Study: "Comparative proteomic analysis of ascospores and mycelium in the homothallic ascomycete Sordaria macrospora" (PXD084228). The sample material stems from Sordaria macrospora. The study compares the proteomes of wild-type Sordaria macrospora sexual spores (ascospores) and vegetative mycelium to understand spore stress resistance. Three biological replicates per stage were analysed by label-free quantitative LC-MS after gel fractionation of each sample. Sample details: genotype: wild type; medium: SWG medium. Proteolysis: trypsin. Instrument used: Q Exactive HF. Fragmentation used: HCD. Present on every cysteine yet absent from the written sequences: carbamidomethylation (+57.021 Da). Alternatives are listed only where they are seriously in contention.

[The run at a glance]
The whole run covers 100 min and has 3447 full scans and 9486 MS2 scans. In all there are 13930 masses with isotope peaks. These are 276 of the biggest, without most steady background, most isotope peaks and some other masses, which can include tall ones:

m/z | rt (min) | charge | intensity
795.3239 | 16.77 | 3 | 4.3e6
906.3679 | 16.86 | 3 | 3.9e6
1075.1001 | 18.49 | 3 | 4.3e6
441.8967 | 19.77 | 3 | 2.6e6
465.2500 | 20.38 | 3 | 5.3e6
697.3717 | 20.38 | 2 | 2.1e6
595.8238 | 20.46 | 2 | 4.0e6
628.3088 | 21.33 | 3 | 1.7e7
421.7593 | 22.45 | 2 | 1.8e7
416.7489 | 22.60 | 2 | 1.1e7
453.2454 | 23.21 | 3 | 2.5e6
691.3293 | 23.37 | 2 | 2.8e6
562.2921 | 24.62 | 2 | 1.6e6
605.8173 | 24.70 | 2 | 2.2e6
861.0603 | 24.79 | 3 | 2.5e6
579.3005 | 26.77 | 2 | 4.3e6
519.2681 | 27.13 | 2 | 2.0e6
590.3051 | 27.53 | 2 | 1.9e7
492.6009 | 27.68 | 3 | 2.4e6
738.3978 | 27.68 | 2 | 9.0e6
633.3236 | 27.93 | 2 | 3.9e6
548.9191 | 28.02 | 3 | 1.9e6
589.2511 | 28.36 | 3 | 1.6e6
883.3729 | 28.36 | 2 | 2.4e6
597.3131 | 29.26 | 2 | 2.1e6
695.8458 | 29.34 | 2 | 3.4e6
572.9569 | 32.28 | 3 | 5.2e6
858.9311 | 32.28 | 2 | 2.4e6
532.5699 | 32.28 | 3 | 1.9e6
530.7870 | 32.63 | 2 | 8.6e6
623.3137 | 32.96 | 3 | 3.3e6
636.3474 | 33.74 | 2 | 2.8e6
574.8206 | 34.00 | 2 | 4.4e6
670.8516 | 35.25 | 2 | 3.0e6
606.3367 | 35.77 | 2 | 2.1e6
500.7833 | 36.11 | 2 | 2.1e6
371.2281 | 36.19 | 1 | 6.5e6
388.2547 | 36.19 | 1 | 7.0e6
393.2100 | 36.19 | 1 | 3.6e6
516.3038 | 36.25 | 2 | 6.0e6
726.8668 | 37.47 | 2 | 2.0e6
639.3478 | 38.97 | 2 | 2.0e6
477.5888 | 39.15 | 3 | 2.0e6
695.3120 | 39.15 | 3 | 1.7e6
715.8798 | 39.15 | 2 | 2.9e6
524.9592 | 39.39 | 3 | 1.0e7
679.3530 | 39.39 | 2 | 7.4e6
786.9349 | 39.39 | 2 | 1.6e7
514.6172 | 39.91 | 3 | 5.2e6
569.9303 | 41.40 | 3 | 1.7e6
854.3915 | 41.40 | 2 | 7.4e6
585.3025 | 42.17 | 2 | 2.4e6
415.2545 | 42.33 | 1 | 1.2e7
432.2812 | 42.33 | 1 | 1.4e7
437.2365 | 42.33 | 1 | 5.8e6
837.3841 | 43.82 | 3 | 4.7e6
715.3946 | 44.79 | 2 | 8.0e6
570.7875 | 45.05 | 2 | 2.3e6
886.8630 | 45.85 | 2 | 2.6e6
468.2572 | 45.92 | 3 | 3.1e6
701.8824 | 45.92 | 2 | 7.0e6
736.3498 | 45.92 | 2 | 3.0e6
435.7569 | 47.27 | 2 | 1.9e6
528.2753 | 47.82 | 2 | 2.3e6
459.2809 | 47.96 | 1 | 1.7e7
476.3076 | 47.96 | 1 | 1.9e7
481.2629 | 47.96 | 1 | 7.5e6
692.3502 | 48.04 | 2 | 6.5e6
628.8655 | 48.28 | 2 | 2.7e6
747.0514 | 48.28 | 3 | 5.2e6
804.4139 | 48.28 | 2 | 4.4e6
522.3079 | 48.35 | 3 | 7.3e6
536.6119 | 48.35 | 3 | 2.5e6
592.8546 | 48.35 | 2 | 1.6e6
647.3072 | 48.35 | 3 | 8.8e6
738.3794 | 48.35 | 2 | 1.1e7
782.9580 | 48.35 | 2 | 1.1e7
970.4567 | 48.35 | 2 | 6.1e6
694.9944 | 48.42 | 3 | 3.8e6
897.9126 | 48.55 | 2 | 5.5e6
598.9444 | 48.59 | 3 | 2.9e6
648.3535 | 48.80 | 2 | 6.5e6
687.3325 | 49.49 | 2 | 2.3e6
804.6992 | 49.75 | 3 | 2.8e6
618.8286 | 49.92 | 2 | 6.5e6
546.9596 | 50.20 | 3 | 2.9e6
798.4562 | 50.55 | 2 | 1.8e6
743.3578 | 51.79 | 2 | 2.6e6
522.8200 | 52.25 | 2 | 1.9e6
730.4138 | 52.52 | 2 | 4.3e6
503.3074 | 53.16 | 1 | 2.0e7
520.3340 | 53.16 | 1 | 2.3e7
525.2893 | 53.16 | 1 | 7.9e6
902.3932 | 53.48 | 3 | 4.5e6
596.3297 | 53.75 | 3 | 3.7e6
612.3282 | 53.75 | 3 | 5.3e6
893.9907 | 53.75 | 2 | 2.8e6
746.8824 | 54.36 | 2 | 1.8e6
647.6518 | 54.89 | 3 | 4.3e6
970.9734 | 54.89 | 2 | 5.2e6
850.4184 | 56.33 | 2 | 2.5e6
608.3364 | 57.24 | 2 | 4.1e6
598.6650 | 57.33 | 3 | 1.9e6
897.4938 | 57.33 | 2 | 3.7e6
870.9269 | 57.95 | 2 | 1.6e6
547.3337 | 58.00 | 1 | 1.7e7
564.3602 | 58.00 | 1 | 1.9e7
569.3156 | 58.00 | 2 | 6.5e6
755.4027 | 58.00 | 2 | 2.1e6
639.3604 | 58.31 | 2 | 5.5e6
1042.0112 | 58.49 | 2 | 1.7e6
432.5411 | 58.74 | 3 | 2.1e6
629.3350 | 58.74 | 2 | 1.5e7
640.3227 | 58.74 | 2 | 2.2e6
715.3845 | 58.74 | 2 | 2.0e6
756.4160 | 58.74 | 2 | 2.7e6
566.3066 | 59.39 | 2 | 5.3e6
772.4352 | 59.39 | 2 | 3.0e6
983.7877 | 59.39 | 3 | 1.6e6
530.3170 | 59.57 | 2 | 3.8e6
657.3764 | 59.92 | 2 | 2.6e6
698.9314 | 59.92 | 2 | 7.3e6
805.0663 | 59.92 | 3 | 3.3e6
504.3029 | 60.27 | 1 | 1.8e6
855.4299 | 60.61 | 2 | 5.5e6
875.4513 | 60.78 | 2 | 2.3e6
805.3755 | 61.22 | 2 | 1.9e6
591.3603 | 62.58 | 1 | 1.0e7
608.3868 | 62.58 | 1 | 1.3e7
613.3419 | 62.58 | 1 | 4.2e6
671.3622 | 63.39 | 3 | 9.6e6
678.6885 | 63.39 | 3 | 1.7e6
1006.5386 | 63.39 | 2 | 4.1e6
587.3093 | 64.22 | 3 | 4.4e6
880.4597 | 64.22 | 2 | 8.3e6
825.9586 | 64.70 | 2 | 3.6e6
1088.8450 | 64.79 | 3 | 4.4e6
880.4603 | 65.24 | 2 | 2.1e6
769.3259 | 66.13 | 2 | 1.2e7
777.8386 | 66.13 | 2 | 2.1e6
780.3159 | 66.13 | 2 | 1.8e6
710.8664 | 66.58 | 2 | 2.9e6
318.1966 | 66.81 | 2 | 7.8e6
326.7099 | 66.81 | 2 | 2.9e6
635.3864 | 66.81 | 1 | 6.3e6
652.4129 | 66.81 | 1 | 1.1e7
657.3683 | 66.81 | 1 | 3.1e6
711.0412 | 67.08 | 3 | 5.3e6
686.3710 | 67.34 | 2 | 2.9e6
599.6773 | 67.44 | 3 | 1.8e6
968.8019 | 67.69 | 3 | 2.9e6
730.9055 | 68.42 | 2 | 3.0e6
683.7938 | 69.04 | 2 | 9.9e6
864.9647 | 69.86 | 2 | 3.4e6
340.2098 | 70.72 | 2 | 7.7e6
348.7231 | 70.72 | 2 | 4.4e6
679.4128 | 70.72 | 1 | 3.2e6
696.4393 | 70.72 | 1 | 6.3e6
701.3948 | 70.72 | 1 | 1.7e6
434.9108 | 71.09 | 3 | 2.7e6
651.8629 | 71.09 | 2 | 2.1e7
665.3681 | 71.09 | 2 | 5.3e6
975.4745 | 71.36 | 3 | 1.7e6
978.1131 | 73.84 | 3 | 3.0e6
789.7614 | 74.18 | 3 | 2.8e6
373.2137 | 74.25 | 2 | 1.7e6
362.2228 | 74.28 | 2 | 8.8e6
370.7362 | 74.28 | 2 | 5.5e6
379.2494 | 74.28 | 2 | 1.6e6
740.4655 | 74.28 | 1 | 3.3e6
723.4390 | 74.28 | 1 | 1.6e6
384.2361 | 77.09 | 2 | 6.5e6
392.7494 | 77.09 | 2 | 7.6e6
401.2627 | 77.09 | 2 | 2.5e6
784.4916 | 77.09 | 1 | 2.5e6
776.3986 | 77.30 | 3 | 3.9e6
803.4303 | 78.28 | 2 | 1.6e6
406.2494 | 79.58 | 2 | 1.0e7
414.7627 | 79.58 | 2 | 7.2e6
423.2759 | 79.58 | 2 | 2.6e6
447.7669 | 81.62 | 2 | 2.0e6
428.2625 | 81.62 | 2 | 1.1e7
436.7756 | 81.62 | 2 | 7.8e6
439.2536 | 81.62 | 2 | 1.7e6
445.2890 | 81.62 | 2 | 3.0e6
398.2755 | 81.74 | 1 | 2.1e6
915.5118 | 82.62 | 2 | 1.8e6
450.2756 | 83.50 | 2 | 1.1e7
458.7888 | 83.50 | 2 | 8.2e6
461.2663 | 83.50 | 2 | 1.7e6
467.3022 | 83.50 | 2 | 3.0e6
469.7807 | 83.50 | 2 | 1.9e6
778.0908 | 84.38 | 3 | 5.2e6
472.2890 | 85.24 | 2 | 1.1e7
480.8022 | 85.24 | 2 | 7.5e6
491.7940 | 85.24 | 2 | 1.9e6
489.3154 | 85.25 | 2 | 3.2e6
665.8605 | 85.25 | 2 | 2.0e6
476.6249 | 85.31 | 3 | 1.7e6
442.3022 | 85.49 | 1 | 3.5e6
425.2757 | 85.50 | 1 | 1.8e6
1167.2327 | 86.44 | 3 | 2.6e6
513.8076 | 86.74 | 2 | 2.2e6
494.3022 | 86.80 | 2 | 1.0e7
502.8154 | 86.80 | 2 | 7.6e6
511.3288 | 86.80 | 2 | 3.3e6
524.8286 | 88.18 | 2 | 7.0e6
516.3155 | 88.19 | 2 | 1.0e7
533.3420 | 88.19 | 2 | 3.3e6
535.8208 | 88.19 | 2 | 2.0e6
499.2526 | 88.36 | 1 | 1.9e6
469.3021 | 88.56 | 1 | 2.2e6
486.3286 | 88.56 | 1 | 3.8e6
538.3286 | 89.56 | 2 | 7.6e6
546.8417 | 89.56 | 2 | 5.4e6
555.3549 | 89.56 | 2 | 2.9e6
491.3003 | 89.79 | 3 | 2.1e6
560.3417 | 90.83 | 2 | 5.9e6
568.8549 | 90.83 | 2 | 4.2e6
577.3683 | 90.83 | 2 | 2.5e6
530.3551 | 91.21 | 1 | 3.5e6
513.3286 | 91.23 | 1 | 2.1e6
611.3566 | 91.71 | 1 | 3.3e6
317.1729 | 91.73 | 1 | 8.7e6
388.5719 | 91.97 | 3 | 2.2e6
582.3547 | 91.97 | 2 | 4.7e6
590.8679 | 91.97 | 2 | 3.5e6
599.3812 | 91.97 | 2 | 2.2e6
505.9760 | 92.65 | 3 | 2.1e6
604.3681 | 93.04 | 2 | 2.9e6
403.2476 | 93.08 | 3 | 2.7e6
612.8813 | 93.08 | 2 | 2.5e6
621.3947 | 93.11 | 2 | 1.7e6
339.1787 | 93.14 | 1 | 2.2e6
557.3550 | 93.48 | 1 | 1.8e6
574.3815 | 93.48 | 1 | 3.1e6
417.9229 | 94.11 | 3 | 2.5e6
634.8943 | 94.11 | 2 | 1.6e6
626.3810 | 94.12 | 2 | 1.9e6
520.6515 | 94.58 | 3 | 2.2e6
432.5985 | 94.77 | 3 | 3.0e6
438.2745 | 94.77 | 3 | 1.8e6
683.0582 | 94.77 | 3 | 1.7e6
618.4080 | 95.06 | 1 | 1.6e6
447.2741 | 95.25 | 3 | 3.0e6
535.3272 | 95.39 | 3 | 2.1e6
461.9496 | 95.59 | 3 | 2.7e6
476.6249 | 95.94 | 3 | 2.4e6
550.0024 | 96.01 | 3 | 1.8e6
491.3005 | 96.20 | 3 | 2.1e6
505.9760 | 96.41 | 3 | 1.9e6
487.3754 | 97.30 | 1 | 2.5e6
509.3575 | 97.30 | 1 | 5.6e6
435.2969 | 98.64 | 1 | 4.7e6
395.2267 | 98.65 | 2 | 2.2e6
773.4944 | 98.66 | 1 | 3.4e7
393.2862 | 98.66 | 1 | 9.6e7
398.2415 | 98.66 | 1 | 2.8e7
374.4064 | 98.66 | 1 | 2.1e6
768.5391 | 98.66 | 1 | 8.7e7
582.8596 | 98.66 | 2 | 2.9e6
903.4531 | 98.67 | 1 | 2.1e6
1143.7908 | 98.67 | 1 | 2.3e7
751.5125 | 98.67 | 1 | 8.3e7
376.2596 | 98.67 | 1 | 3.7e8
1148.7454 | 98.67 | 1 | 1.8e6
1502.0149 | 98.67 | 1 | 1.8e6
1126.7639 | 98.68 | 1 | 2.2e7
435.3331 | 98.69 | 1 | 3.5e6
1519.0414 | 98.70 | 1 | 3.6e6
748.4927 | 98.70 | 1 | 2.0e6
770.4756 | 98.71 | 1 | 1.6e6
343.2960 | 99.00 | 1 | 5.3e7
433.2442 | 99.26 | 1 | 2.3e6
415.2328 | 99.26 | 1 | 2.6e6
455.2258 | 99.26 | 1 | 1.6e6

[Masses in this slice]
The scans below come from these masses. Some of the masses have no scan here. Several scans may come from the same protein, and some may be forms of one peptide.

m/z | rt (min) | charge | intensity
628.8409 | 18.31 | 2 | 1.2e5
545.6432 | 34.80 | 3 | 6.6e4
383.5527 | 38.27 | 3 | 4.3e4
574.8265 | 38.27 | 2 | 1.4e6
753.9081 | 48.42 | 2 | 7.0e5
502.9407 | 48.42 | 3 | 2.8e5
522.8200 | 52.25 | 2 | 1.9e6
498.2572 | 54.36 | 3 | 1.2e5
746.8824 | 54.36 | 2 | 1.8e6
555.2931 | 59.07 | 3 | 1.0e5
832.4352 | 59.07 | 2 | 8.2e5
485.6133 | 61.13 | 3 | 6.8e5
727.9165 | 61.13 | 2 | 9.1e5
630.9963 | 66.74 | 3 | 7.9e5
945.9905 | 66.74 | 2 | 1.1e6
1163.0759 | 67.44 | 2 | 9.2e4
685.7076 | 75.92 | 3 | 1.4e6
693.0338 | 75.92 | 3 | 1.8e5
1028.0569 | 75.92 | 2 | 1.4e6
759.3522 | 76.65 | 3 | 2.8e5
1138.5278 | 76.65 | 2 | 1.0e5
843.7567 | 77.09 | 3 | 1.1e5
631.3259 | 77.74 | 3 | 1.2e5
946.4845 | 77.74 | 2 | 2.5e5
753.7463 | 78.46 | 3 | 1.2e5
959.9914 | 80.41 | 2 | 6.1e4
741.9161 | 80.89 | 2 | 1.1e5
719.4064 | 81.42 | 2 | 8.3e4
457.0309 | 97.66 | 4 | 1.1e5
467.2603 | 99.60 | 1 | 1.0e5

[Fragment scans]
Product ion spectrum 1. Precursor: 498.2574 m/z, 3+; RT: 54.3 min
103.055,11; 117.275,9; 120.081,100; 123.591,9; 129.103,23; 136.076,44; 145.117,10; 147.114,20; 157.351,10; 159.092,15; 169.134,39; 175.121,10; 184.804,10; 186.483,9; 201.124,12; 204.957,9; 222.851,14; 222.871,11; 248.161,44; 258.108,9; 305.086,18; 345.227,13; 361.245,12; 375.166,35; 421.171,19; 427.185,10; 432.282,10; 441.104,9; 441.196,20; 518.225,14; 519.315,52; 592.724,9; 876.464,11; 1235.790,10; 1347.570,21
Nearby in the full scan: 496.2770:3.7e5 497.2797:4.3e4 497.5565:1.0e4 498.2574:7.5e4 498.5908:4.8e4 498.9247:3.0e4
Fragment annotation:
* 147.114 = y1 +K
* 248.161 = y2 +T
* 361.245 = y3 +I
* 432.282 = y4 +A
* 519.315 = y5 +S
* 876.464 = y8 +EDI
* 421.171 = b4
* 518.225 = b5 +P
* 129.103 = y1-H2O
* 201.124 = internal IS
* 441.196 = internal PVED
* 120.081 = immonium F
Likeliest peptide: ESGFPVEDISAITK
Match confidence: high
Other contenders: none close
Source protein: MGS-like domain-containing protein (SMACR_05730, A0A8S8ZBR0)

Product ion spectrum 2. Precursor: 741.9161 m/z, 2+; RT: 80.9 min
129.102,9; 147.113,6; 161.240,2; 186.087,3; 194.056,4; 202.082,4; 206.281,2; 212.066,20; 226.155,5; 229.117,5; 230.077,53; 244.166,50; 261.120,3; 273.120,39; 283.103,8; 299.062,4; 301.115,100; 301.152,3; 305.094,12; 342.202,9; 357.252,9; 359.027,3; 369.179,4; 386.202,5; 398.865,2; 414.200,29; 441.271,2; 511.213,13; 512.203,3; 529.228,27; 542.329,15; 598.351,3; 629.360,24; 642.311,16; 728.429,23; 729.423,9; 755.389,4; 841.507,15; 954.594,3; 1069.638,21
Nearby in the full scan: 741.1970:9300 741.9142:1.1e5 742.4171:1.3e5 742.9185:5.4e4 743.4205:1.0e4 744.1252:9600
Fragment annotation:
* 147.113 = y1 +K
* 244.166 = y2 +P
* 357.252 = y3 +L
* 542.329 = y5 +GQ
* 629.360 = y6 +S
* 728.429 = y7 +V
* 841.507 = y8 +L
* 954.594 = y9 +L
* 1069.638 = y10 +D
* 230.077 = b2 +[+27.9949]-SN
* 301.115 = b3 +A
* 414.200 = b4 +I
* 529.228 = b5 +D
* 642.311 = b6 +L
* 755.389 = b7 +L
* 129.102 = y1-H2O
* 226.155 = y2-H2O
* 212.066 = b2-H2O
* 283.103 = b3-H2O
* 511.213 = b5-H2O
* 512.203 = b5-NH3
* 202.082 = a2
* 273.120 = a3
* 386.202 = a4
* 186.087 = internal NA
* 229.117 = internal ID
* 342.202 = internal IDL
* 441.271 = internal DLLV
Likeliest peptide: [+27.9949]-SNAIDLLVSGQLPK
Match confidence: fairly high
Other contenders: none close
Source protein: MGS-like domain-containing protein (SMACR_05730, A0A8S8ZBR0)

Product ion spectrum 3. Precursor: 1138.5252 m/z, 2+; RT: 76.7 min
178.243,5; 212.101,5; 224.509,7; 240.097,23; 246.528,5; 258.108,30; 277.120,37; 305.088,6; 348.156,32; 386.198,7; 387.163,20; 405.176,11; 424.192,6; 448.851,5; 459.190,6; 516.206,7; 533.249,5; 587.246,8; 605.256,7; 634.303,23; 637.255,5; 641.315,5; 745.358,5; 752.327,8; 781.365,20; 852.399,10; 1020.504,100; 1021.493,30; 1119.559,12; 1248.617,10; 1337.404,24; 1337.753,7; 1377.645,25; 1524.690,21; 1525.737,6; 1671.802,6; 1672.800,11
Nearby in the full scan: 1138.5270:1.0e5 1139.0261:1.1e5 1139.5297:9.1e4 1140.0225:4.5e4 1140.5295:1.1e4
Fragment annotation:
* 533.249 = y4
* 634.303 = y5 +T
* 781.365 = y6 +F
* 852.399 = y7 +A
* 1020.504 = y9 +PA
* 1119.559 = y10 +V
* 1248.617 = y11 +E
* 1377.645 = y12 +E
* 1671.802 = y14 +FF
* 258.108 = b2 +EQ
* 405.176 = b3 +F
* 605.256 = b5 +EA
* 752.327 = b6 +F
* 386.198 = y3-H2O
* 240.097 = b2-H2O
* 387.163 = b3-H2O
* 516.206 = b4-H2O
* 587.246 = b5-H2O
* 277.120 = internal FE
* 348.156 = internal FEA
* 1672.800 = y14 13C
Likeliest peptide: EQFEAFFEEVPAAFTEQEK
Match confidence: high
Other contenders: none close
Source protein: MGS-like domain-containing protein (SMACR_05730, A0A8S8ZBR0)

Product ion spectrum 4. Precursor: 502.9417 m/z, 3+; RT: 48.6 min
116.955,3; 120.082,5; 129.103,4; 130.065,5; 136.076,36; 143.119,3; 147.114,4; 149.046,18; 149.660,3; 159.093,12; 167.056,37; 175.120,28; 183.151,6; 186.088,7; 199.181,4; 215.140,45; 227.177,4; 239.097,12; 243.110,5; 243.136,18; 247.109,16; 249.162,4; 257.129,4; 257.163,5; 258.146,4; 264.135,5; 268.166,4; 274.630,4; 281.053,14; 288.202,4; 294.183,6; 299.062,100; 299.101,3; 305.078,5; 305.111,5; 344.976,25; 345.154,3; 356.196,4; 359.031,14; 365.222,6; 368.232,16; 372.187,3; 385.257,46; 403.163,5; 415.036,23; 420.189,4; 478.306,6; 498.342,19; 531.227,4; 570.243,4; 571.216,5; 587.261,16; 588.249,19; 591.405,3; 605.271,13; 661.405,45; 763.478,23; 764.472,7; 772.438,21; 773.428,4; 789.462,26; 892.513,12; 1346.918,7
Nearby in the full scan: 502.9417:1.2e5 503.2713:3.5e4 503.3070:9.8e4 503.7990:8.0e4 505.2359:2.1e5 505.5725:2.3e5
Fragment annotation:
* 175.120 = y1 +R
* 288.202 = y2 +L
* 385.257 = y3 +P
* 498.342 = y4 +L
* 661.405 = y5 +Y
* 789.462 = y6 +Q
* 420.189 = b4
* 605.271 = b6 +QG
* 368.232 = y3-NH3
* 772.438 = y6-NH3
* 345.154 = b3-H2O
* 403.163 = b4-NH3
* 531.227 = b5-NH3
* 587.261 = b6-H2O
* 588.249 = b6-NH3
* 264.135 = a2
* 243.110 = internal GQG
* 356.196 = internal GQGL
* 136.076 = immonium Y
Likeliest peptide: QYAGQGLQYLPLR
Match confidence: high
Other contenders: none close
Source protein: MGS-like domain-containing protein (SMACR_05730, A0A8S8ZBR0)

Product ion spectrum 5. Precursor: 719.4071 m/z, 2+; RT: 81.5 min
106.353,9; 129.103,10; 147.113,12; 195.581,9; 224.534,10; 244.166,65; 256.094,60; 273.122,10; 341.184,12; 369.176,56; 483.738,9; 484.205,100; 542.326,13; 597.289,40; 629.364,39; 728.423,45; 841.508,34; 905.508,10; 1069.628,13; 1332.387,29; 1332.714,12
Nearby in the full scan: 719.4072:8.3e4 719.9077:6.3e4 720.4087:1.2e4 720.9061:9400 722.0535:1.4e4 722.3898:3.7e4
Relative to scan 2, the neutral mass is about 45.02 Da lighter. Shared peaks include scan 2's y1, y2, y5, y6, y7, y8 and y10. Shifted by that mass: that scan's b3 to 256.094, b4 to 369.176, b5 to 484.205, b6 to 597.289.
Fragment annotation:
* 147.113 = y1 +K
* 244.166 = y2 +P
* 542.326 = y5 +GQL
* 629.364 = y6 +S
* 728.423 = y7 +V
* 841.508 = y8 +L
* 1069.628 = y10 +DL
* 256.094 = b3 +SN[-17.0265]A
* 369.176 = b4 +I
* 484.205 = b5 +D
* 597.289 = b6 +L
* 129.103 = y1-H2O
* 341.184 = a4
* 273.122 = internal SGQ
Likeliest peptide: SN[-17.0265]AIDLLVSGQLPK
Match confidence: medium
Other contenders: none close
Source protein: MGS-like domain-containing protein (SMACR_05730, A0A8S8ZBR0), if the peptide is right

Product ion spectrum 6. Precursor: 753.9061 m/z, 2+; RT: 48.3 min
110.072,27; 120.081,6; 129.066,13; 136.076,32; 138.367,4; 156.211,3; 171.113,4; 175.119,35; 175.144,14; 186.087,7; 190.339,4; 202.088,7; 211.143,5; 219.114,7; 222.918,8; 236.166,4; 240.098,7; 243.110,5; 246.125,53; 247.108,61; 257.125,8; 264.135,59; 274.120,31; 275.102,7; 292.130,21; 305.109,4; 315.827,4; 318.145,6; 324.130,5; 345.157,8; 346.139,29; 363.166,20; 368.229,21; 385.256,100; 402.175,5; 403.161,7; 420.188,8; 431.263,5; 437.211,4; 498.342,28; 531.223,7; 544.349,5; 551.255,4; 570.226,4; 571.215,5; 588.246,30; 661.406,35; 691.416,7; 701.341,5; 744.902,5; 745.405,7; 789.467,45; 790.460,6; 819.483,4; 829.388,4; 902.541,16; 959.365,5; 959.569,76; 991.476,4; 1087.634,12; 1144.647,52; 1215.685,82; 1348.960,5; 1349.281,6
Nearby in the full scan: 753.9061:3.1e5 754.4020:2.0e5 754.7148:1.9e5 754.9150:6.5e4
Same neutral mass as scan 4, in a different charge state and at about the same time. The peaks in common include that scan's b4, y1, y3, y4, y5 and y6.
Fragment annotation:
* 175.119 = y1 +R
* 385.256 = y3 +PL
* 498.342 = y4 +L
* 661.406 = y5 +Y
* 789.467 = y6 +Q
* 902.541 = y7 +L
* 959.569 = y8 +G
* 1087.634 = y9 +Q
* 1144.647 = y10 +G
* 1215.685 = y11 +A
* 292.130 = b2 +QY
* 363.166 = b3 +A
* 420.188 = b4 +G
* 368.229 = y3-NH3
* 274.120 = b2-H2O
* 275.102 = b2-NH3
* 345.157 = b3-H2O
* 346.139 = b3-NH3
* 402.175 = b4-H2O
* 403.161 = b4-NH3
* 531.223 = b5-NH3
* 588.246 = b6-NH3
* 829.388 = b8-NH3
* 264.135 = a2
* 744.902 = parent-H2O²⁺
* 129.066 = internal AG
* 171.113 = internal GL
* 186.087 = internal GQ
* 211.143 = internal LP
* 243.110 = internal GQG
* 257.125 = internal AGQ
* 136.076 = immonium Y
* 745.405 = parent-H2O²⁺ 13C
Likeliest peptide: QYAGQGLQYLPLR
Match confidence: high
Other contenders: none close
Source protein: MGS-like domain-containing protein (SMACR_05730, A0A8S8ZBR0)

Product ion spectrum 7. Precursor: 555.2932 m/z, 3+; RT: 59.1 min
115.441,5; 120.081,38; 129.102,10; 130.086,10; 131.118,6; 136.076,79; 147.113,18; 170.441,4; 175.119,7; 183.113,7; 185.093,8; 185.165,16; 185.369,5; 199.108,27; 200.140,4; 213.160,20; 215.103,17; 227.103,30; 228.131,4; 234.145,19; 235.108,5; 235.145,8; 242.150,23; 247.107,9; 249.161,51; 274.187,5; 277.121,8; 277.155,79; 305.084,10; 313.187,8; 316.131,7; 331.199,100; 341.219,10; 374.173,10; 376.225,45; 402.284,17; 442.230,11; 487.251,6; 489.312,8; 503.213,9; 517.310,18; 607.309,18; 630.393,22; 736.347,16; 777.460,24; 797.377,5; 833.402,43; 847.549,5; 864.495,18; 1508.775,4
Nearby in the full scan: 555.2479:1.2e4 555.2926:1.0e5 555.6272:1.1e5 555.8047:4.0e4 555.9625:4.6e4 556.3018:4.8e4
Fragment annotation:
* 147.113 = y1 +K
* 234.145 = y2 +S
* 331.199 = y3 +P
* 607.309 = y5 +FE
* 736.347 = y6 +E
* 833.402 = y7 +P
* 277.155 = b2 +YL
* 376.225 = b3 +V
* 489.312 = b4 +L
* 129.102 = y1-H2O
* 130.086 = y1-NH3
* 313.187 = y3-H2O
* 442.230 = y4-H2O
* 249.161 = a2
* 185.093 = internal PS
* 185.165 = internal LV-CO
* 199.108 = internal PE-CO
* 213.160 = internal LV
* 215.103 = internal VD
* 227.103 = internal PE
* 242.150 = internal LQ
* 277.121 = internal EF
* 341.219 = internal VLQ
* 374.173 = internal PEF
* 503.213 = internal PEFE
* 120.081 = immonium F
* 136.076 = immonium Y
Likeliest peptide: YLVLQVDPEFEPSK
Match confidence: high
Other contenders: none close
Source protein: MGS-like domain-containing protein (SMACR_05730, A0A8S8ZBR0)

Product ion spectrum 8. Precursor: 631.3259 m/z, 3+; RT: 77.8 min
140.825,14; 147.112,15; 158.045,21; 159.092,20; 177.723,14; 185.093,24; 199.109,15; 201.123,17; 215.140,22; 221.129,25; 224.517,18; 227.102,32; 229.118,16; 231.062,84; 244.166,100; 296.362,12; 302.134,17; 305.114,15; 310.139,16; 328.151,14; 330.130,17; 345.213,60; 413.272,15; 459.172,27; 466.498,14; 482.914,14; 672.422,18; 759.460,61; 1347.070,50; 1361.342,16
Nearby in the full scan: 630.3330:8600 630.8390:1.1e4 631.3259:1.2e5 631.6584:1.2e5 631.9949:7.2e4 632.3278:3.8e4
Fragment annotation:
* 147.112 = y1 +K
* 244.166 = y2 +P
* 345.213 = y3 +T
* 672.422 = y6 +TII
* 759.460 = y7 +S
* 231.062 = b2 +N[+0.9840]D
* 330.130 = b3 +V
* 459.172 = b4 +E
* 302.134 = a3
* 185.093 = internal SP
* 199.109 = internal TP
* 201.123 = internal IS
* 215.140 = internal TI
* 227.102 = internal PE
* 229.118 = internal VE
* 310.139 = internal PET-H2O
* 328.151 = internal PET
Likeliest peptide: N[+0.9840]DVEISPETFSTIITPK
Match confidence: high
Other contenders: none close
Source protein: MGS-like domain-containing protein (SMACR_05730, A0A8S8ZBR0)

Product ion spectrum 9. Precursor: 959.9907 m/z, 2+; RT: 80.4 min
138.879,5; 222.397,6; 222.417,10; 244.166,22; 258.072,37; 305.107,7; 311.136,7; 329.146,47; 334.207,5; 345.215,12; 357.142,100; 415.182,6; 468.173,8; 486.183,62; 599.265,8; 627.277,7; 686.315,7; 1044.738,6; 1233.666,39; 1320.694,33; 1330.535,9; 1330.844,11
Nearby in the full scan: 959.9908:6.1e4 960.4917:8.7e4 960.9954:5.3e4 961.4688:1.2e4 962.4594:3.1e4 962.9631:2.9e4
Fragment annotation:
* 244.166 = y2 +PK
* 345.215 = y3 +T
* 1233.666 = y11
* 1320.694 = y12 +S
* 258.072 = b2 +[+27.9949]-ND
* 357.142 = b3 +V
* 486.183 = b4 +E
* 599.265 = b5 +I
* 468.173 = b4-H2O
* 329.146 = a3
* 415.182 = internal SPET
Likeliest peptide: [+27.9949]-NDVEISPETFSTIITPK
Match confidence: low
Other contenders: none close
Source protein: MGS-like domain-containing protein (SMACR_05730, A0A8S8ZBR0), if the peptide is right

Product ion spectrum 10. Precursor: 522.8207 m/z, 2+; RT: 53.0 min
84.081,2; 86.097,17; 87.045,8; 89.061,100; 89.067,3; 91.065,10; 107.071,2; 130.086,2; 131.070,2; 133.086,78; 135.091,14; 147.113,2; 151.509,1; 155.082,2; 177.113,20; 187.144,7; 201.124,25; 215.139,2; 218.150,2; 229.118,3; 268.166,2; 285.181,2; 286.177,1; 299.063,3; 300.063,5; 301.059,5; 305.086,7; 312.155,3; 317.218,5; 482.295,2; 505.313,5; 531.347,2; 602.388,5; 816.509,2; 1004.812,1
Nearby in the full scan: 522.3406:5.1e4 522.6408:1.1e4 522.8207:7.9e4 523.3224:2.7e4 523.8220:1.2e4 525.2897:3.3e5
Fragment annotation:
* 147.113 = y1 +K
* 218.150 = y2 +A
* 317.218 = y3 +V
* 531.347 = y5 +TI
* 602.388 = y6 +A
* 816.509 = y8 +TI
* 229.118 = b2 +DL
* 130.086 = y1-NH3
* 312.155 = b3-H2O
* 201.124 = a2
* 84.081 = immonium K-NH3
* 86.097 = immonium L/I
Likeliest peptide: DLTIATIVAK
Match confidence: high
Other contenders: none close
Source protein: MGS-like domain-containing protein (SMACR_05730, A0A8S8ZBR0)

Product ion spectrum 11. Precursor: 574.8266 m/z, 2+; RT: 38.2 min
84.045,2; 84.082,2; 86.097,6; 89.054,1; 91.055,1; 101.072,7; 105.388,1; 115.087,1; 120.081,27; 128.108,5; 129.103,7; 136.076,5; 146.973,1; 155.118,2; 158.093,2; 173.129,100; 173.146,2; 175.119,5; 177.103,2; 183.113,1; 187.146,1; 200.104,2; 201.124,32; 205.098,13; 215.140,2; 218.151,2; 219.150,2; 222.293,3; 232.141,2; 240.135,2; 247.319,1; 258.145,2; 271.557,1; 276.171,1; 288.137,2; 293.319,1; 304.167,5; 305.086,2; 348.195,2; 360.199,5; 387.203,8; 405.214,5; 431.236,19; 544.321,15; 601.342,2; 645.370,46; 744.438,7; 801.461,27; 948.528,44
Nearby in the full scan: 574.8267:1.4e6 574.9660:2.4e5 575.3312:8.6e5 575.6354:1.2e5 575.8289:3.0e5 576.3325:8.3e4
Fragment annotation:
* 175.119 = y1 +R
* 232.141 = y2 +G
* 360.199 = y3 +Q
* 431.236 = y4 +A
* 544.321 = y5 +L
* 645.370 = y6 +T
* 744.438 = y7 +V
* 801.461 = y8 +G
* 948.528 = y9 +F
* 201.124 = b2 +TV
* 348.195 = b3 +F
* 405.214 = b4 +G
* 158.093 = y1-NH3
* 183.113 = b2-H2O
* 387.203 = b4-H2O
* 173.129 = a2
* 177.103 = internal FG-CO
* 187.146 = internal TL-CO
* 200.104 = internal AQ
* 205.098 = internal FG
* 215.140 = internal TL
* 240.135 = internal GVT-H2O
* 258.145 = internal GVT
* 304.167 = internal VFG
* 84.045 = immonium Q-NH3
* 86.097 = immonium L/I
* 101.072 = immonium Q
* 120.081 = immonium F
Likeliest peptide: TVFGVTLAQGR
Match confidence: high
Other contenders: none close
Source protein: MGS-like domain-containing protein (SMACR_05730, A0A8S8ZBR0)

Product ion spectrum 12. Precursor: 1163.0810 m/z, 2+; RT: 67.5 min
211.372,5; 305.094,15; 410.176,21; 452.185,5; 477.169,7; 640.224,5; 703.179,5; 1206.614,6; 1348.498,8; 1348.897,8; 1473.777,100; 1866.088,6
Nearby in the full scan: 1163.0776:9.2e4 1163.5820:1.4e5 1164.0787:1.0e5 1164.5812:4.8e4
Fragment annotation:
* 1206.614 = y11
* 1473.777 = y14 +PGI
* 410.176 = b3 +VYM[+15.9949]
Likeliest peptide: VYM[+15.9949]VDDIPGIETSPLAQAYAR
Match confidence: low
Other contenders: none close
Source protein: MGS-like domain-containing protein (SMACR_05730, A0A8S8ZBR0), if the peptide is right

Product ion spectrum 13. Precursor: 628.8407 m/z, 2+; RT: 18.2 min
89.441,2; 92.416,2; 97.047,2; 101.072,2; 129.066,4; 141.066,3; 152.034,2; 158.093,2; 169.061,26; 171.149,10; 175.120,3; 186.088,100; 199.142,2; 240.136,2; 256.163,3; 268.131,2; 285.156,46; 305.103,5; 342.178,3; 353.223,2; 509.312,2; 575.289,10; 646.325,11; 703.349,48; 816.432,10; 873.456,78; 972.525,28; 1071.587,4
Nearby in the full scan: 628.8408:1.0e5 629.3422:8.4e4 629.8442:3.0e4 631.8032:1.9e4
Fragment annotation:
* 175.120 = y1 +R
* 575.289 = y5
* 646.325 = y6 +A
* 703.349 = y7 +G
* 816.432 = y8 +L
* 873.456 = y9 +G
* 972.525 = y10 +V
* 1071.587 = y11 +V
* 186.088 = b2 +GQ
* 285.156 = b3 +V
* 169.061 = b2-NH3
* 268.131 = b3-NH3
* 158.093 = a2
* 129.066 = internal GA
* 171.149 = internal VV-CO
* 199.142 = internal VV
* 101.072 = immonium Q
Likeliest peptide: GQVVGLGAGQQSR
Match confidence: high
Other contenders: none close
Source protein: MGS-like domain-containing protein (SMACR_05730, A0A8S8ZBR0)

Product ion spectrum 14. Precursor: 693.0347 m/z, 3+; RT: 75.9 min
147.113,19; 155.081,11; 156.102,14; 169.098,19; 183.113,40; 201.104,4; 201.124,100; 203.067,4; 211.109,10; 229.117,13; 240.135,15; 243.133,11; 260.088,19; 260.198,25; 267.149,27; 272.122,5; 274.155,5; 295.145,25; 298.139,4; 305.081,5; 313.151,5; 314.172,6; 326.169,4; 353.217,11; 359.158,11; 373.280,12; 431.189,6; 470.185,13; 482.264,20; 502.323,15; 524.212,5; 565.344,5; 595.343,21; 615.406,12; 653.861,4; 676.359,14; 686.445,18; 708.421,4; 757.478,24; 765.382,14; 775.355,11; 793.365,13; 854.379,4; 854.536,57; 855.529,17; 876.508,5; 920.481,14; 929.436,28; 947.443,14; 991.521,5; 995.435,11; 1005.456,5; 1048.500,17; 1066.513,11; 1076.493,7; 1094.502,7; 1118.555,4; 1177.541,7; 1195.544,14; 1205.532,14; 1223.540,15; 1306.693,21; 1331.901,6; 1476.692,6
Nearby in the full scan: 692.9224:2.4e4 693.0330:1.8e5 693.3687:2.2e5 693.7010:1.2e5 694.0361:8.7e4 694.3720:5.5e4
Fragment annotation: no ion series assigned
Likeliest peptide: none found

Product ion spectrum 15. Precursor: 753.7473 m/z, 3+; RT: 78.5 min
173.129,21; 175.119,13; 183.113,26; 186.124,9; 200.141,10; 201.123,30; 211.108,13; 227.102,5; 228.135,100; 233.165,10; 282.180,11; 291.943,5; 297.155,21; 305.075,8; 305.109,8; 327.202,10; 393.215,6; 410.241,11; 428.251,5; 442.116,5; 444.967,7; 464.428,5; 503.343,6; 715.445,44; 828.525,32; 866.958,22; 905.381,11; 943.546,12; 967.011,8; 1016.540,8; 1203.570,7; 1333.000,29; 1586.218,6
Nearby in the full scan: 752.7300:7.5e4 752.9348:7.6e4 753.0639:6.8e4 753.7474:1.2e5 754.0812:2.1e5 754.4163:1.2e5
Fragment annotation:
* 175.119 = y1 +R
* 715.445 = y7
* 828.525 = y8 +I
* 943.546 = y9 +D
* 866.958 = y16²⁺
* 967.011 = y18²⁺ +TV
* 1016.540 = y19²⁺ +V
* 228.135 = b2 +IN
* 327.202 = b3 +V
* 428.251 = b4 +T
* 1203.570 = b11
* 211.108 = b2-NH3
* 410.241 = b4-H2O
* 200.141 = a2
* 173.129 = internal VT-CO
* 183.113 = internal VT-H2O
* 201.123 = internal VT
Likeliest peptide: INVTVPEAVEEIDIGGVTLIR and a sodium ion in place of a proton (+21.982 Da), position not fixed by the fragments
Match confidence: low
Other contenders: none close
Source protein: MGS-like domain-containing protein (SMACR_05730, A0A8S8ZBR0), if the peptide is right

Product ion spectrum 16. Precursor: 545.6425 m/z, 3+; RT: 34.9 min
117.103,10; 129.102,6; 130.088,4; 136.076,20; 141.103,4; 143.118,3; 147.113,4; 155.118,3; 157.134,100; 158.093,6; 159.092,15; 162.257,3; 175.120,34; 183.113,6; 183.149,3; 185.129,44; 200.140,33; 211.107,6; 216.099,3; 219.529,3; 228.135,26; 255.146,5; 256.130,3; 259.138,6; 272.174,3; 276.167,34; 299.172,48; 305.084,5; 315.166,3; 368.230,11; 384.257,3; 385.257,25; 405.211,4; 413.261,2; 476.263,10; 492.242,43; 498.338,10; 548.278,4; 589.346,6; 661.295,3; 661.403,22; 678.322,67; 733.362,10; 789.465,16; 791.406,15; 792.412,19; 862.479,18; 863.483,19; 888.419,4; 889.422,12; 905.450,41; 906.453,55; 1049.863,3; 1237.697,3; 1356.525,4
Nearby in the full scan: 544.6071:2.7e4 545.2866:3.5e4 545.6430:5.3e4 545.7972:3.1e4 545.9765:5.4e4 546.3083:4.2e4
Against scan 4, this peptide measures about 128.10 Da heavier. The peaks in common include that scan's y1, y3, y4, y5 and y6. Moved by the same mass: that scan's b4 to 548.278 (b5 here), b6 to 733.362 (b7 here).
Fragment annotation:
* 175.120 = y1 +R
* 385.257 = y3 +PL
* 498.338 = y4 +L
* 661.403 = y5 +Y
* 789.465 = y6 +Q
* 548.278 = b5
* 733.362 = b7 +QG
* 158.093 = y1-NH3
* 368.230 = y3-NH3
* 136.076 = immonium Y
Likeliest peptide: KQYAGQGLQYLPLR
Match confidence: high
Other contenders: none close
Source protein: MGS-like domain-containing protein (SMACR_05730, A0A8S8ZBR0)
Looks chimeric with: AINLWSETR/2 at m/z 545.29, with b2 185.129, y2 276.167, b3 299.172, y3 405.211, y4 492.242, y5 678.322, y6 791.406, y7 905.450

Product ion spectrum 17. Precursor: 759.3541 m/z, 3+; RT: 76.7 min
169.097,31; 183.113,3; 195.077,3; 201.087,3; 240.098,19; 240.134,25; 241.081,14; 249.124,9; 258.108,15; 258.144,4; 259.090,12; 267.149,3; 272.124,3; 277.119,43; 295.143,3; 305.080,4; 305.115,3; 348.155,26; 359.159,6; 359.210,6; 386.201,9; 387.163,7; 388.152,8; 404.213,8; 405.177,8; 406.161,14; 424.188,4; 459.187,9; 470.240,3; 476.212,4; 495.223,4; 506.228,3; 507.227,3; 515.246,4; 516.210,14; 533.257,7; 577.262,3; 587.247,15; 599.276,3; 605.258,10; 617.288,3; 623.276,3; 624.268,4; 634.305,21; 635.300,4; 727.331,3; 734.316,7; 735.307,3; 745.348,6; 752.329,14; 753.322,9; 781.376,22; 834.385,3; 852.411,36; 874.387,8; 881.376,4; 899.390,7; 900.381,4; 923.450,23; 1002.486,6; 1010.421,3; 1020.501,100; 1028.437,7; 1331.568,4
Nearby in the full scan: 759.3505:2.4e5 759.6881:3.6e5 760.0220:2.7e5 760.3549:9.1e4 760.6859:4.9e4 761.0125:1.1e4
The same neutral mass as scan 3, at another charge and at about the same time. The peaks in common include scan 3's b3, b5, b6, y4, y5, y6, y7 and y9.
Fragment annotation:
* 404.213 = y3 +QEK
* 533.257 = y4 +E
* 634.305 = y5 +T
* 781.376 = y6 +F
* 852.411 = y7 +A
* 923.450 = y8 +A
* 1020.501 = y9 +P
* 258.108 = b2 +EQ
* 405.177 = b3 +F
* 605.258 = b5 +EA
* 752.329 = b6 +F
* 899.390 = b7 +F
* 1028.437 = b8 +E
* 258.144 = y2-H2O
* 386.201 = y3-H2O
* 515.246 = y4-H2O
* 1002.486 = y9-H2O
* 240.098 = b2-H2O
* 241.081 = b2-NH3
* 387.163 = b3-H2O
* 388.152 = b3-NH3
* 516.210 = b4-H2O
* 587.247 = b5-H2O
* 734.316 = b6-H2O
* 735.307 = b6-NH3
* 881.376 = b7-H2O
* 1010.421 = b8-H2O
* 577.262 = a5
* 169.097 = internal PA
* 201.087 = internal EA
* 240.134 = internal PAA
* 249.124 = internal FT
* 267.149 = internal FF-CO
* 277.119 = internal FE
* 295.143 = internal FF
* 348.155 = internal FEA
* 359.159 = internal TEQ
* 406.161 = internal FEE
* 424.188 = internal FFE
* 476.212 = internal QFEA
* 495.223 = internal FEAF
* 506.228 = internal FTEQ
Likeliest peptide: EQFEAFFEEVPAAFTEQEK
Match confidence: high
Other contenders: none close
Source protein: MGS-like domain-containing protein (SMACR_05730, A0A8S8ZBR0)

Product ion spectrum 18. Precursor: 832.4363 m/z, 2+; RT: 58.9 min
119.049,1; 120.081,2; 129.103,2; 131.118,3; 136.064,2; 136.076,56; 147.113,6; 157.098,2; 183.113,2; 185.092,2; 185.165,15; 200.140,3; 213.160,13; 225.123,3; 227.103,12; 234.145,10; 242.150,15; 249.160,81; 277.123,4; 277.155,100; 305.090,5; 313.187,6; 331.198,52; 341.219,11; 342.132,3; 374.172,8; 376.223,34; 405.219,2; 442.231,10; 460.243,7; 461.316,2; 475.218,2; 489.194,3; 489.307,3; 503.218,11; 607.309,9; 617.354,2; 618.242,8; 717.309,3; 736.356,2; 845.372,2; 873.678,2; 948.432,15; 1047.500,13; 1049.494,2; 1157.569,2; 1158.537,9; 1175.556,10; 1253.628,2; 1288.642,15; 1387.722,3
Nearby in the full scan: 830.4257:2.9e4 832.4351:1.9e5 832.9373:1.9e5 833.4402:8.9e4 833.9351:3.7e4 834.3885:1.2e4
The same neutral mass as scan 7, at another charge and at about the same time. Recurring here: scan 7's b2, b3, b4, y1, y2, y3, y5 and y6.
Fragment annotation:
* 147.113 = y1 +K
* 234.145 = y2 +S
* 331.198 = y3 +P
* 460.243 = y4 +E
* 607.309 = y5 +F
* 736.356 = y6 +E
* 948.432 = y8 +DP
* 1047.500 = y9 +V
* 1175.556 = y10 +Q
* 1288.642 = y11 +L
* 1387.722 = y12 +V
* 277.155 = b2 +YL
* 376.223 = b3 +V
* 489.307 = b4 +L
* 129.103 = y1-H2O
* 313.187 = y3-H2O
* 442.231 = y4-H2O
* 1158.537 = y10-NH3
* 249.160 = a2
* 461.316 = a4
* 157.098 = internal PS-CO
* 185.092 = internal PS
* 185.165 = internal LV-CO
* 213.160 = internal LV
* 227.103 = internal PE
* 242.150 = internal LQ
* 341.219 = internal VLQ
* 342.132 = internal DPE
* 374.172 = internal PEF
* 120.081 = immonium F
* 136.076 = immonium Y
Likeliest peptide: YLVLQVDPEFEPSK
Match confidence: high
Other contenders: none close
Source protein: MGS-like domain-containing protein (SMACR_05730, A0A8S8ZBR0)

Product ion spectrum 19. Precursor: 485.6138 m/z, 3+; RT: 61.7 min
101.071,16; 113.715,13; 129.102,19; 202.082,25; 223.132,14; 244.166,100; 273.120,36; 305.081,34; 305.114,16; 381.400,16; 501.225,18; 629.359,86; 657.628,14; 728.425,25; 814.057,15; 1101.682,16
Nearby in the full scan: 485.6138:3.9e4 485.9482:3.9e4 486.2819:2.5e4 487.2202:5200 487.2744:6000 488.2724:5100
Compared with scan 2, this peptide measures about 28.00 Da lighter. Recurring here: that scan's y2, y6 and y7. Moved by the same mass: scan 2's b2 to 202.082, b3 to 273.120, b5 to 501.225.
Fragment annotation:
* 244.166 = y2 +PK
* 629.359 = y6
* 728.425 = y7 +V
* 202.082 = b2 +SN
* 273.120 = b3 +A
* 501.225 = b5 +ID
* 129.102 = y1-H2O
* 101.071 = immonium Q
Likeliest peptide: SNAIDLLVSGQLPK
Match confidence: fairly high
Other contenders: none close
Source protein: MGS-like domain-containing protein (SMACR_05730, A0A8S8ZBR0)

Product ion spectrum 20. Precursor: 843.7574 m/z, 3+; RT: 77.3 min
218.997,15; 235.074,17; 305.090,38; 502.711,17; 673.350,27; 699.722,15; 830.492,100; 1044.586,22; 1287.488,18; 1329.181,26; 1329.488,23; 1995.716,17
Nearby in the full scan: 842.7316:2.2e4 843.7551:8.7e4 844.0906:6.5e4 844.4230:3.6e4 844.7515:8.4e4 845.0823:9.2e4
Fragment annotation:
* 830.492 = y8
* 1044.586 = y10 +DV
* 235.074 = b2 +M[+15.9949]S
Likeliest peptide: M[+15.9949]SSFGDM[+15.9949]IALSDVVDVPTATIISK
Match confidence: low
Other contenders: none close
Source protein: MGS-like domain-containing protein (SMACR_05730, A0A8S8ZBR0), if the peptide is right

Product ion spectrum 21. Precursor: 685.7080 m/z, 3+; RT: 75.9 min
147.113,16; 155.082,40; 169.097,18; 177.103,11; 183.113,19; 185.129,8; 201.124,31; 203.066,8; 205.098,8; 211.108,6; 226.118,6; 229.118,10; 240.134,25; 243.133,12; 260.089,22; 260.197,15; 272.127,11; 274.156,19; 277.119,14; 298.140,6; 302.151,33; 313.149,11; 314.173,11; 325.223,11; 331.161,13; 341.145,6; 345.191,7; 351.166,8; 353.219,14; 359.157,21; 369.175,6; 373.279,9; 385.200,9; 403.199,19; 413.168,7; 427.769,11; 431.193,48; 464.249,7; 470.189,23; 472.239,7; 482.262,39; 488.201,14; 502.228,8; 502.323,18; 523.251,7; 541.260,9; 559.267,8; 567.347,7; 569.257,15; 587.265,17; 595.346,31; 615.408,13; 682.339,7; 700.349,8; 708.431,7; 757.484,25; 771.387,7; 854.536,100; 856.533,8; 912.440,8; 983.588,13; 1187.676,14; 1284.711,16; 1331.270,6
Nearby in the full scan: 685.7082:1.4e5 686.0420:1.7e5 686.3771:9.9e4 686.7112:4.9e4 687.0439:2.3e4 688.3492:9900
Fragment annotation:
* 147.113 = y1 +K
* 260.197 = y2 +L
* 373.279 = y3 +I
* 502.323 = y4 +E
* 615.408 = y5 +I
* 757.484 = y7 +AA
* 854.536 = y8 +P
* 427.769 = y8²⁺
* 983.588 = y9 +E
* 1187.676 = y11 +GF
* 1284.711 = y12 +P
* 229.118 = b2 +EV
* 488.201 = b5 +SDG
* 587.265 = b6 +V
* 700.349 = b7 +I
* 771.387 = b8 +A
* 211.108 = b2-H2O
* 298.140 = b3-H2O
* 413.168 = b4-H2O
* 470.189 = b5-H2O
* 569.257 = b6-H2O
* 682.339 = b7-H2O
* 201.124 = a2
* 155.082 = internal PG
* 169.097 = internal AP
* 177.103 = internal GF-CO
* 185.129 = internal IA
* 203.066 = internal SD
* 205.098 = internal GF
* 226.118 = internal APG
* 240.134 = internal PAA
* 243.133 = internal IE
* 260.089 = internal SDG
* 277.119 = internal FE
* 302.151 = internal PGF
* 314.173 = internal AIE
* 353.219 = internal PAAI
* 359.157 = internal VSDG
* 369.175 = internal EPAA
* 431.193 = internal PGFE
* 482.262 = internal PAAIE
* 595.346 = internal PAAIEI
Likeliest peptide: EVSDGVIAPGFEPAAIEILK
Match confidence: high
Other contenders: none close
Source protein: MGS-like domain-containing protein (SMACR_05730, A0A8S8ZBR0)

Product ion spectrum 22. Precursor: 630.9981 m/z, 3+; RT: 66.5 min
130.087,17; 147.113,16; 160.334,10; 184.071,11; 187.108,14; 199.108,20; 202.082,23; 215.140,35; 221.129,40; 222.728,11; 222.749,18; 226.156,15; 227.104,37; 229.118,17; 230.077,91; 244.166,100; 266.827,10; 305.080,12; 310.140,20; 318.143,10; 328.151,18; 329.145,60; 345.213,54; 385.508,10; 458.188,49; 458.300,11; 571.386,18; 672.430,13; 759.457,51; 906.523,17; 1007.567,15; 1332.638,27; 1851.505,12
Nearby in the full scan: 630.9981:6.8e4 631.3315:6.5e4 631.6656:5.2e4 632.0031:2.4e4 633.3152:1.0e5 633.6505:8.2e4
Relative to scan 8, this peptide measures about 0.98 Da lighter. Recurring here: that scan's y1, y2, y3, y6 and y7. Moved by the same mass: scan 8's b2 to 230.077, b3 to 329.145, b4 to 458.188.
Fragment annotation:
* 147.113 = y1 +K
* 244.166 = y2 +P
* 345.213 = y3 +T
* 458.300 = y4 +I
* 571.386 = y5 +I
* 672.430 = y6 +T
* 759.457 = y7 +S
* 906.523 = y8 +F
* 1007.567 = y9 +T
* 230.077 = b2 +ND
* 329.145 = b3 +V
* 458.188 = b4 +E
* 130.087 = y1-NH3
* 226.156 = y2-H2O
* 202.082 = a2
* 199.108 = internal TP
* 215.140 = internal TI
* 227.104 = internal PE
* 229.118 = internal VE
* 310.140 = internal PET-H2O
* 328.151 = internal PET
Likeliest peptide: NDVEISPETFSTIITPK
Match confidence: high
Other contenders: none close
Source protein: MGS-like domain-containing protein (SMACR_05730, A0A8S8ZBR0)

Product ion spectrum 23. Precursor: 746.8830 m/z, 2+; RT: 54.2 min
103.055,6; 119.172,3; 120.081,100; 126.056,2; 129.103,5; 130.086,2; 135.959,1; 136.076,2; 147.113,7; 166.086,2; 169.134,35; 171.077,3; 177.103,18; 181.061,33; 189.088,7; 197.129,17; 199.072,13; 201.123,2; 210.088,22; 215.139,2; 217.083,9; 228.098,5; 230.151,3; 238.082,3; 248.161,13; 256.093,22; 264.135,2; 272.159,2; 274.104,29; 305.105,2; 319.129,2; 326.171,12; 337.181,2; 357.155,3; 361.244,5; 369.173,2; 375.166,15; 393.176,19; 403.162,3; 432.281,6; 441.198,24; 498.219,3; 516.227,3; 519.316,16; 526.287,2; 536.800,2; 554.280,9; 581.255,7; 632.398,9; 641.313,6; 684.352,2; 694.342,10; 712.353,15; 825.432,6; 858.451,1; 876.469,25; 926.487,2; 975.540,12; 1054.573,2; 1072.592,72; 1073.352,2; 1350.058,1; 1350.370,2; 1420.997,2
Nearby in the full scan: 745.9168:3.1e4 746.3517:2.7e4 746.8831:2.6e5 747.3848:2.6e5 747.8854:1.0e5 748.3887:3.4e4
Same neutral mass as scan 1, at another charge and at about the same time. The peaks in common include that scan's y1, y2, y3, y4, y5 and y8.
Fragment annotation:
* 147.113 = y1 +K
* 248.161 = y2 +T
* 361.244 = y3 +I
* 432.281 = y4 +A
* 519.316 = y5 +S
* 632.398 = y6 +I
* 876.469 = y8 +ED
* 975.540 = y9 +V
* 1072.592 = y10 +P
* 536.800 = y10²⁺
* 217.083 = b2 +ES
* 274.104 = b3 +G
* 129.103 = y1-H2O
* 130.086 = y1-NH3
* 230.151 = y2-H2O
* 858.451 = y8-H2O
* 1054.573 = y10-H2O
* 199.072 = b2-H2O
* 256.093 = b3-H2O
* 403.162 = b4-H2O
* 189.088 = a2
* 169.134 = internal PV-CO
* 197.129 = internal PV
* 201.123 = internal IS
* 215.139 = internal IT
* 272.159 = internal ISA
* 326.171 = internal PVE
* 441.198 = internal PVED
* 554.280 = internal PVEDI
* 641.313 = internal PVEDIS
* 120.081 = immonium F
Likeliest peptide: ESGFPVEDISAITK
Match confidence: high
Other contenders: none close
Source protein: MGS-like domain-containing protein (SMACR_05730, A0A8S8ZBR0)

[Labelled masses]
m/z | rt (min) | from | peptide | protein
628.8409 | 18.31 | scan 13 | GQVVGLGAGQQSR | MGS-like domain-containing protein (A0A8S8ZBR0)
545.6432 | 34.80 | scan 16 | KQYAGQGLQYLPLR | MGS-like domain-containing protein (A0A8S8ZBR0)
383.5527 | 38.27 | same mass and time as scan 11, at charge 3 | TVFGVTLAQGR | MGS-like domain-containing protein (A0A8S8ZBR0)
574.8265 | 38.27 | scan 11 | TVFGVTLAQGR | MGS-like domain-containing protein (A0A8S8ZBR0)
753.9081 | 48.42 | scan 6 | QYAGQGLQYLPLR | MGS-like domain-containing protein (A0A8S8ZBR0)
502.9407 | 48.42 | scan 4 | QYAGQGLQYLPLR | MGS-like domain-containing protein (A0A8S8ZBR0)
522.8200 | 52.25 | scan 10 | DLTIATIVAK | MGS-like domain-containing protein (A0A8S8ZBR0)
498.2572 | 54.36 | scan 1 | ESGFPVEDISAITK | MGS-like domain-containing protein (A0A8S8ZBR0)
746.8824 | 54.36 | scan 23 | ESGFPVEDISAITK | MGS-like domain-containing protein (A0A8S8ZBR0)
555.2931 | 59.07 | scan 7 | YLVLQVDPEFEPSK | MGS-like domain-containing protein (A0A8S8ZBR0)
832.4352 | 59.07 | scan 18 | YLVLQVDPEFEPSK | MGS-like domain-containing protein (A0A8S8ZBR0)
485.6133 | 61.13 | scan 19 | SNAIDLLVSGQLPK | MGS-like domain-containing protein (A0A8S8ZBR0)
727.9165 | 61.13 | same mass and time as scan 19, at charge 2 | SNAIDLLVSGQLPK | MGS-like domain-containing protein (A0A8S8ZBR0)
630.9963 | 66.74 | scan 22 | NDVEISPETFSTIITPK | MGS-like domain-containing protein (A0A8S8ZBR0)
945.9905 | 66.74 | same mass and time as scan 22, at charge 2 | NDVEISPETFSTIITPK | MGS-like domain-containing protein (A0A8S8ZBR0)
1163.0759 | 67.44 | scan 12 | VYM[+15.9949]VDDIPGIETSPLAQAYAR (uncertain) | MGS-like domain-containing protein (A0A8S8ZBR0), if the peptide is right
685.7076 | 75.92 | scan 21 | EVSDGVIAPGFEPAAIEILK | MGS-like domain-containing protein (A0A8S8ZBR0)
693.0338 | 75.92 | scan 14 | unknown | -
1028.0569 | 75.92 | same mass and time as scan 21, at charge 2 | EVSDGVIAPGFEPAAIEILK | MGS-like domain-containing protein (A0A8S8ZBR0)
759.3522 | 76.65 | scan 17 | EQFEAFFEEVPAAFTEQEK | MGS-like domain-containing protein (A0A8S8ZBR0)
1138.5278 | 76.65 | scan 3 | EQFEAFFEEVPAAFTEQEK | MGS-like domain-containing protein (A0A8S8ZBR0)
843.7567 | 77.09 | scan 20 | M[+15.9949]SSFGDM[+15.9949]IALSDVVDVPTATIISK (uncertain) | MGS-like domain-containing protein (A0A8S8ZBR0), if the peptide is right
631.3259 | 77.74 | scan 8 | N[+0.9840]DVEISPETFSTIITPK | MGS-like domain-containing protein (A0A8S8ZBR0)
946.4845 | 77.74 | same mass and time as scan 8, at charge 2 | N[+0.9840]DVEISPETFSTIITPK | MGS-like domain-containing protein (A0A8S8ZBR0)
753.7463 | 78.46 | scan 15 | INVTVPEAVEEIDIGGVTLIR, carrying a sodium ion in place of a proton (+21.982 Da) at an undetermined site (only a guess) | MGS-like domain-containing protein (A0A8S8ZBR0), if the peptide is right
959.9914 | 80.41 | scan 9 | [+27.9949]-NDVEISPETFSTIITPK (only a guess) | MGS-like domain-containing protein (A0A8S8ZBR0), if the peptide is right
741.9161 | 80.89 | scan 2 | [+27.9949]-SNAIDLLVSGQLPK | MGS-like domain-containing protein (A0A8S8ZBR0)
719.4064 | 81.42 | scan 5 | SN[-17.0265]AIDLLVSGQLPK (uncertain) | MGS-like domain-containing protein (A0A8S8ZBR0), if the peptide is right
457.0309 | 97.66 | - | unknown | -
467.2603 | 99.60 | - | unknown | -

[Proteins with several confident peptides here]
- Scans 1, 2, 3, 4, 6, 7, 8, 10, 11, 13, 16, 17, 18, 19, 21, 22 and 23: 11 peptides of MGS-like domain-containing protein (SMACR_05730, A0A8S8ZBR0). These scans cover residues 44-57, 193-206, 336-355, 362-375, 380-407, 418-427, 440-452, 489-502 and 508-526 of its 594 residues. Scans 5, 9, 12, 15 and 20 may belong here too.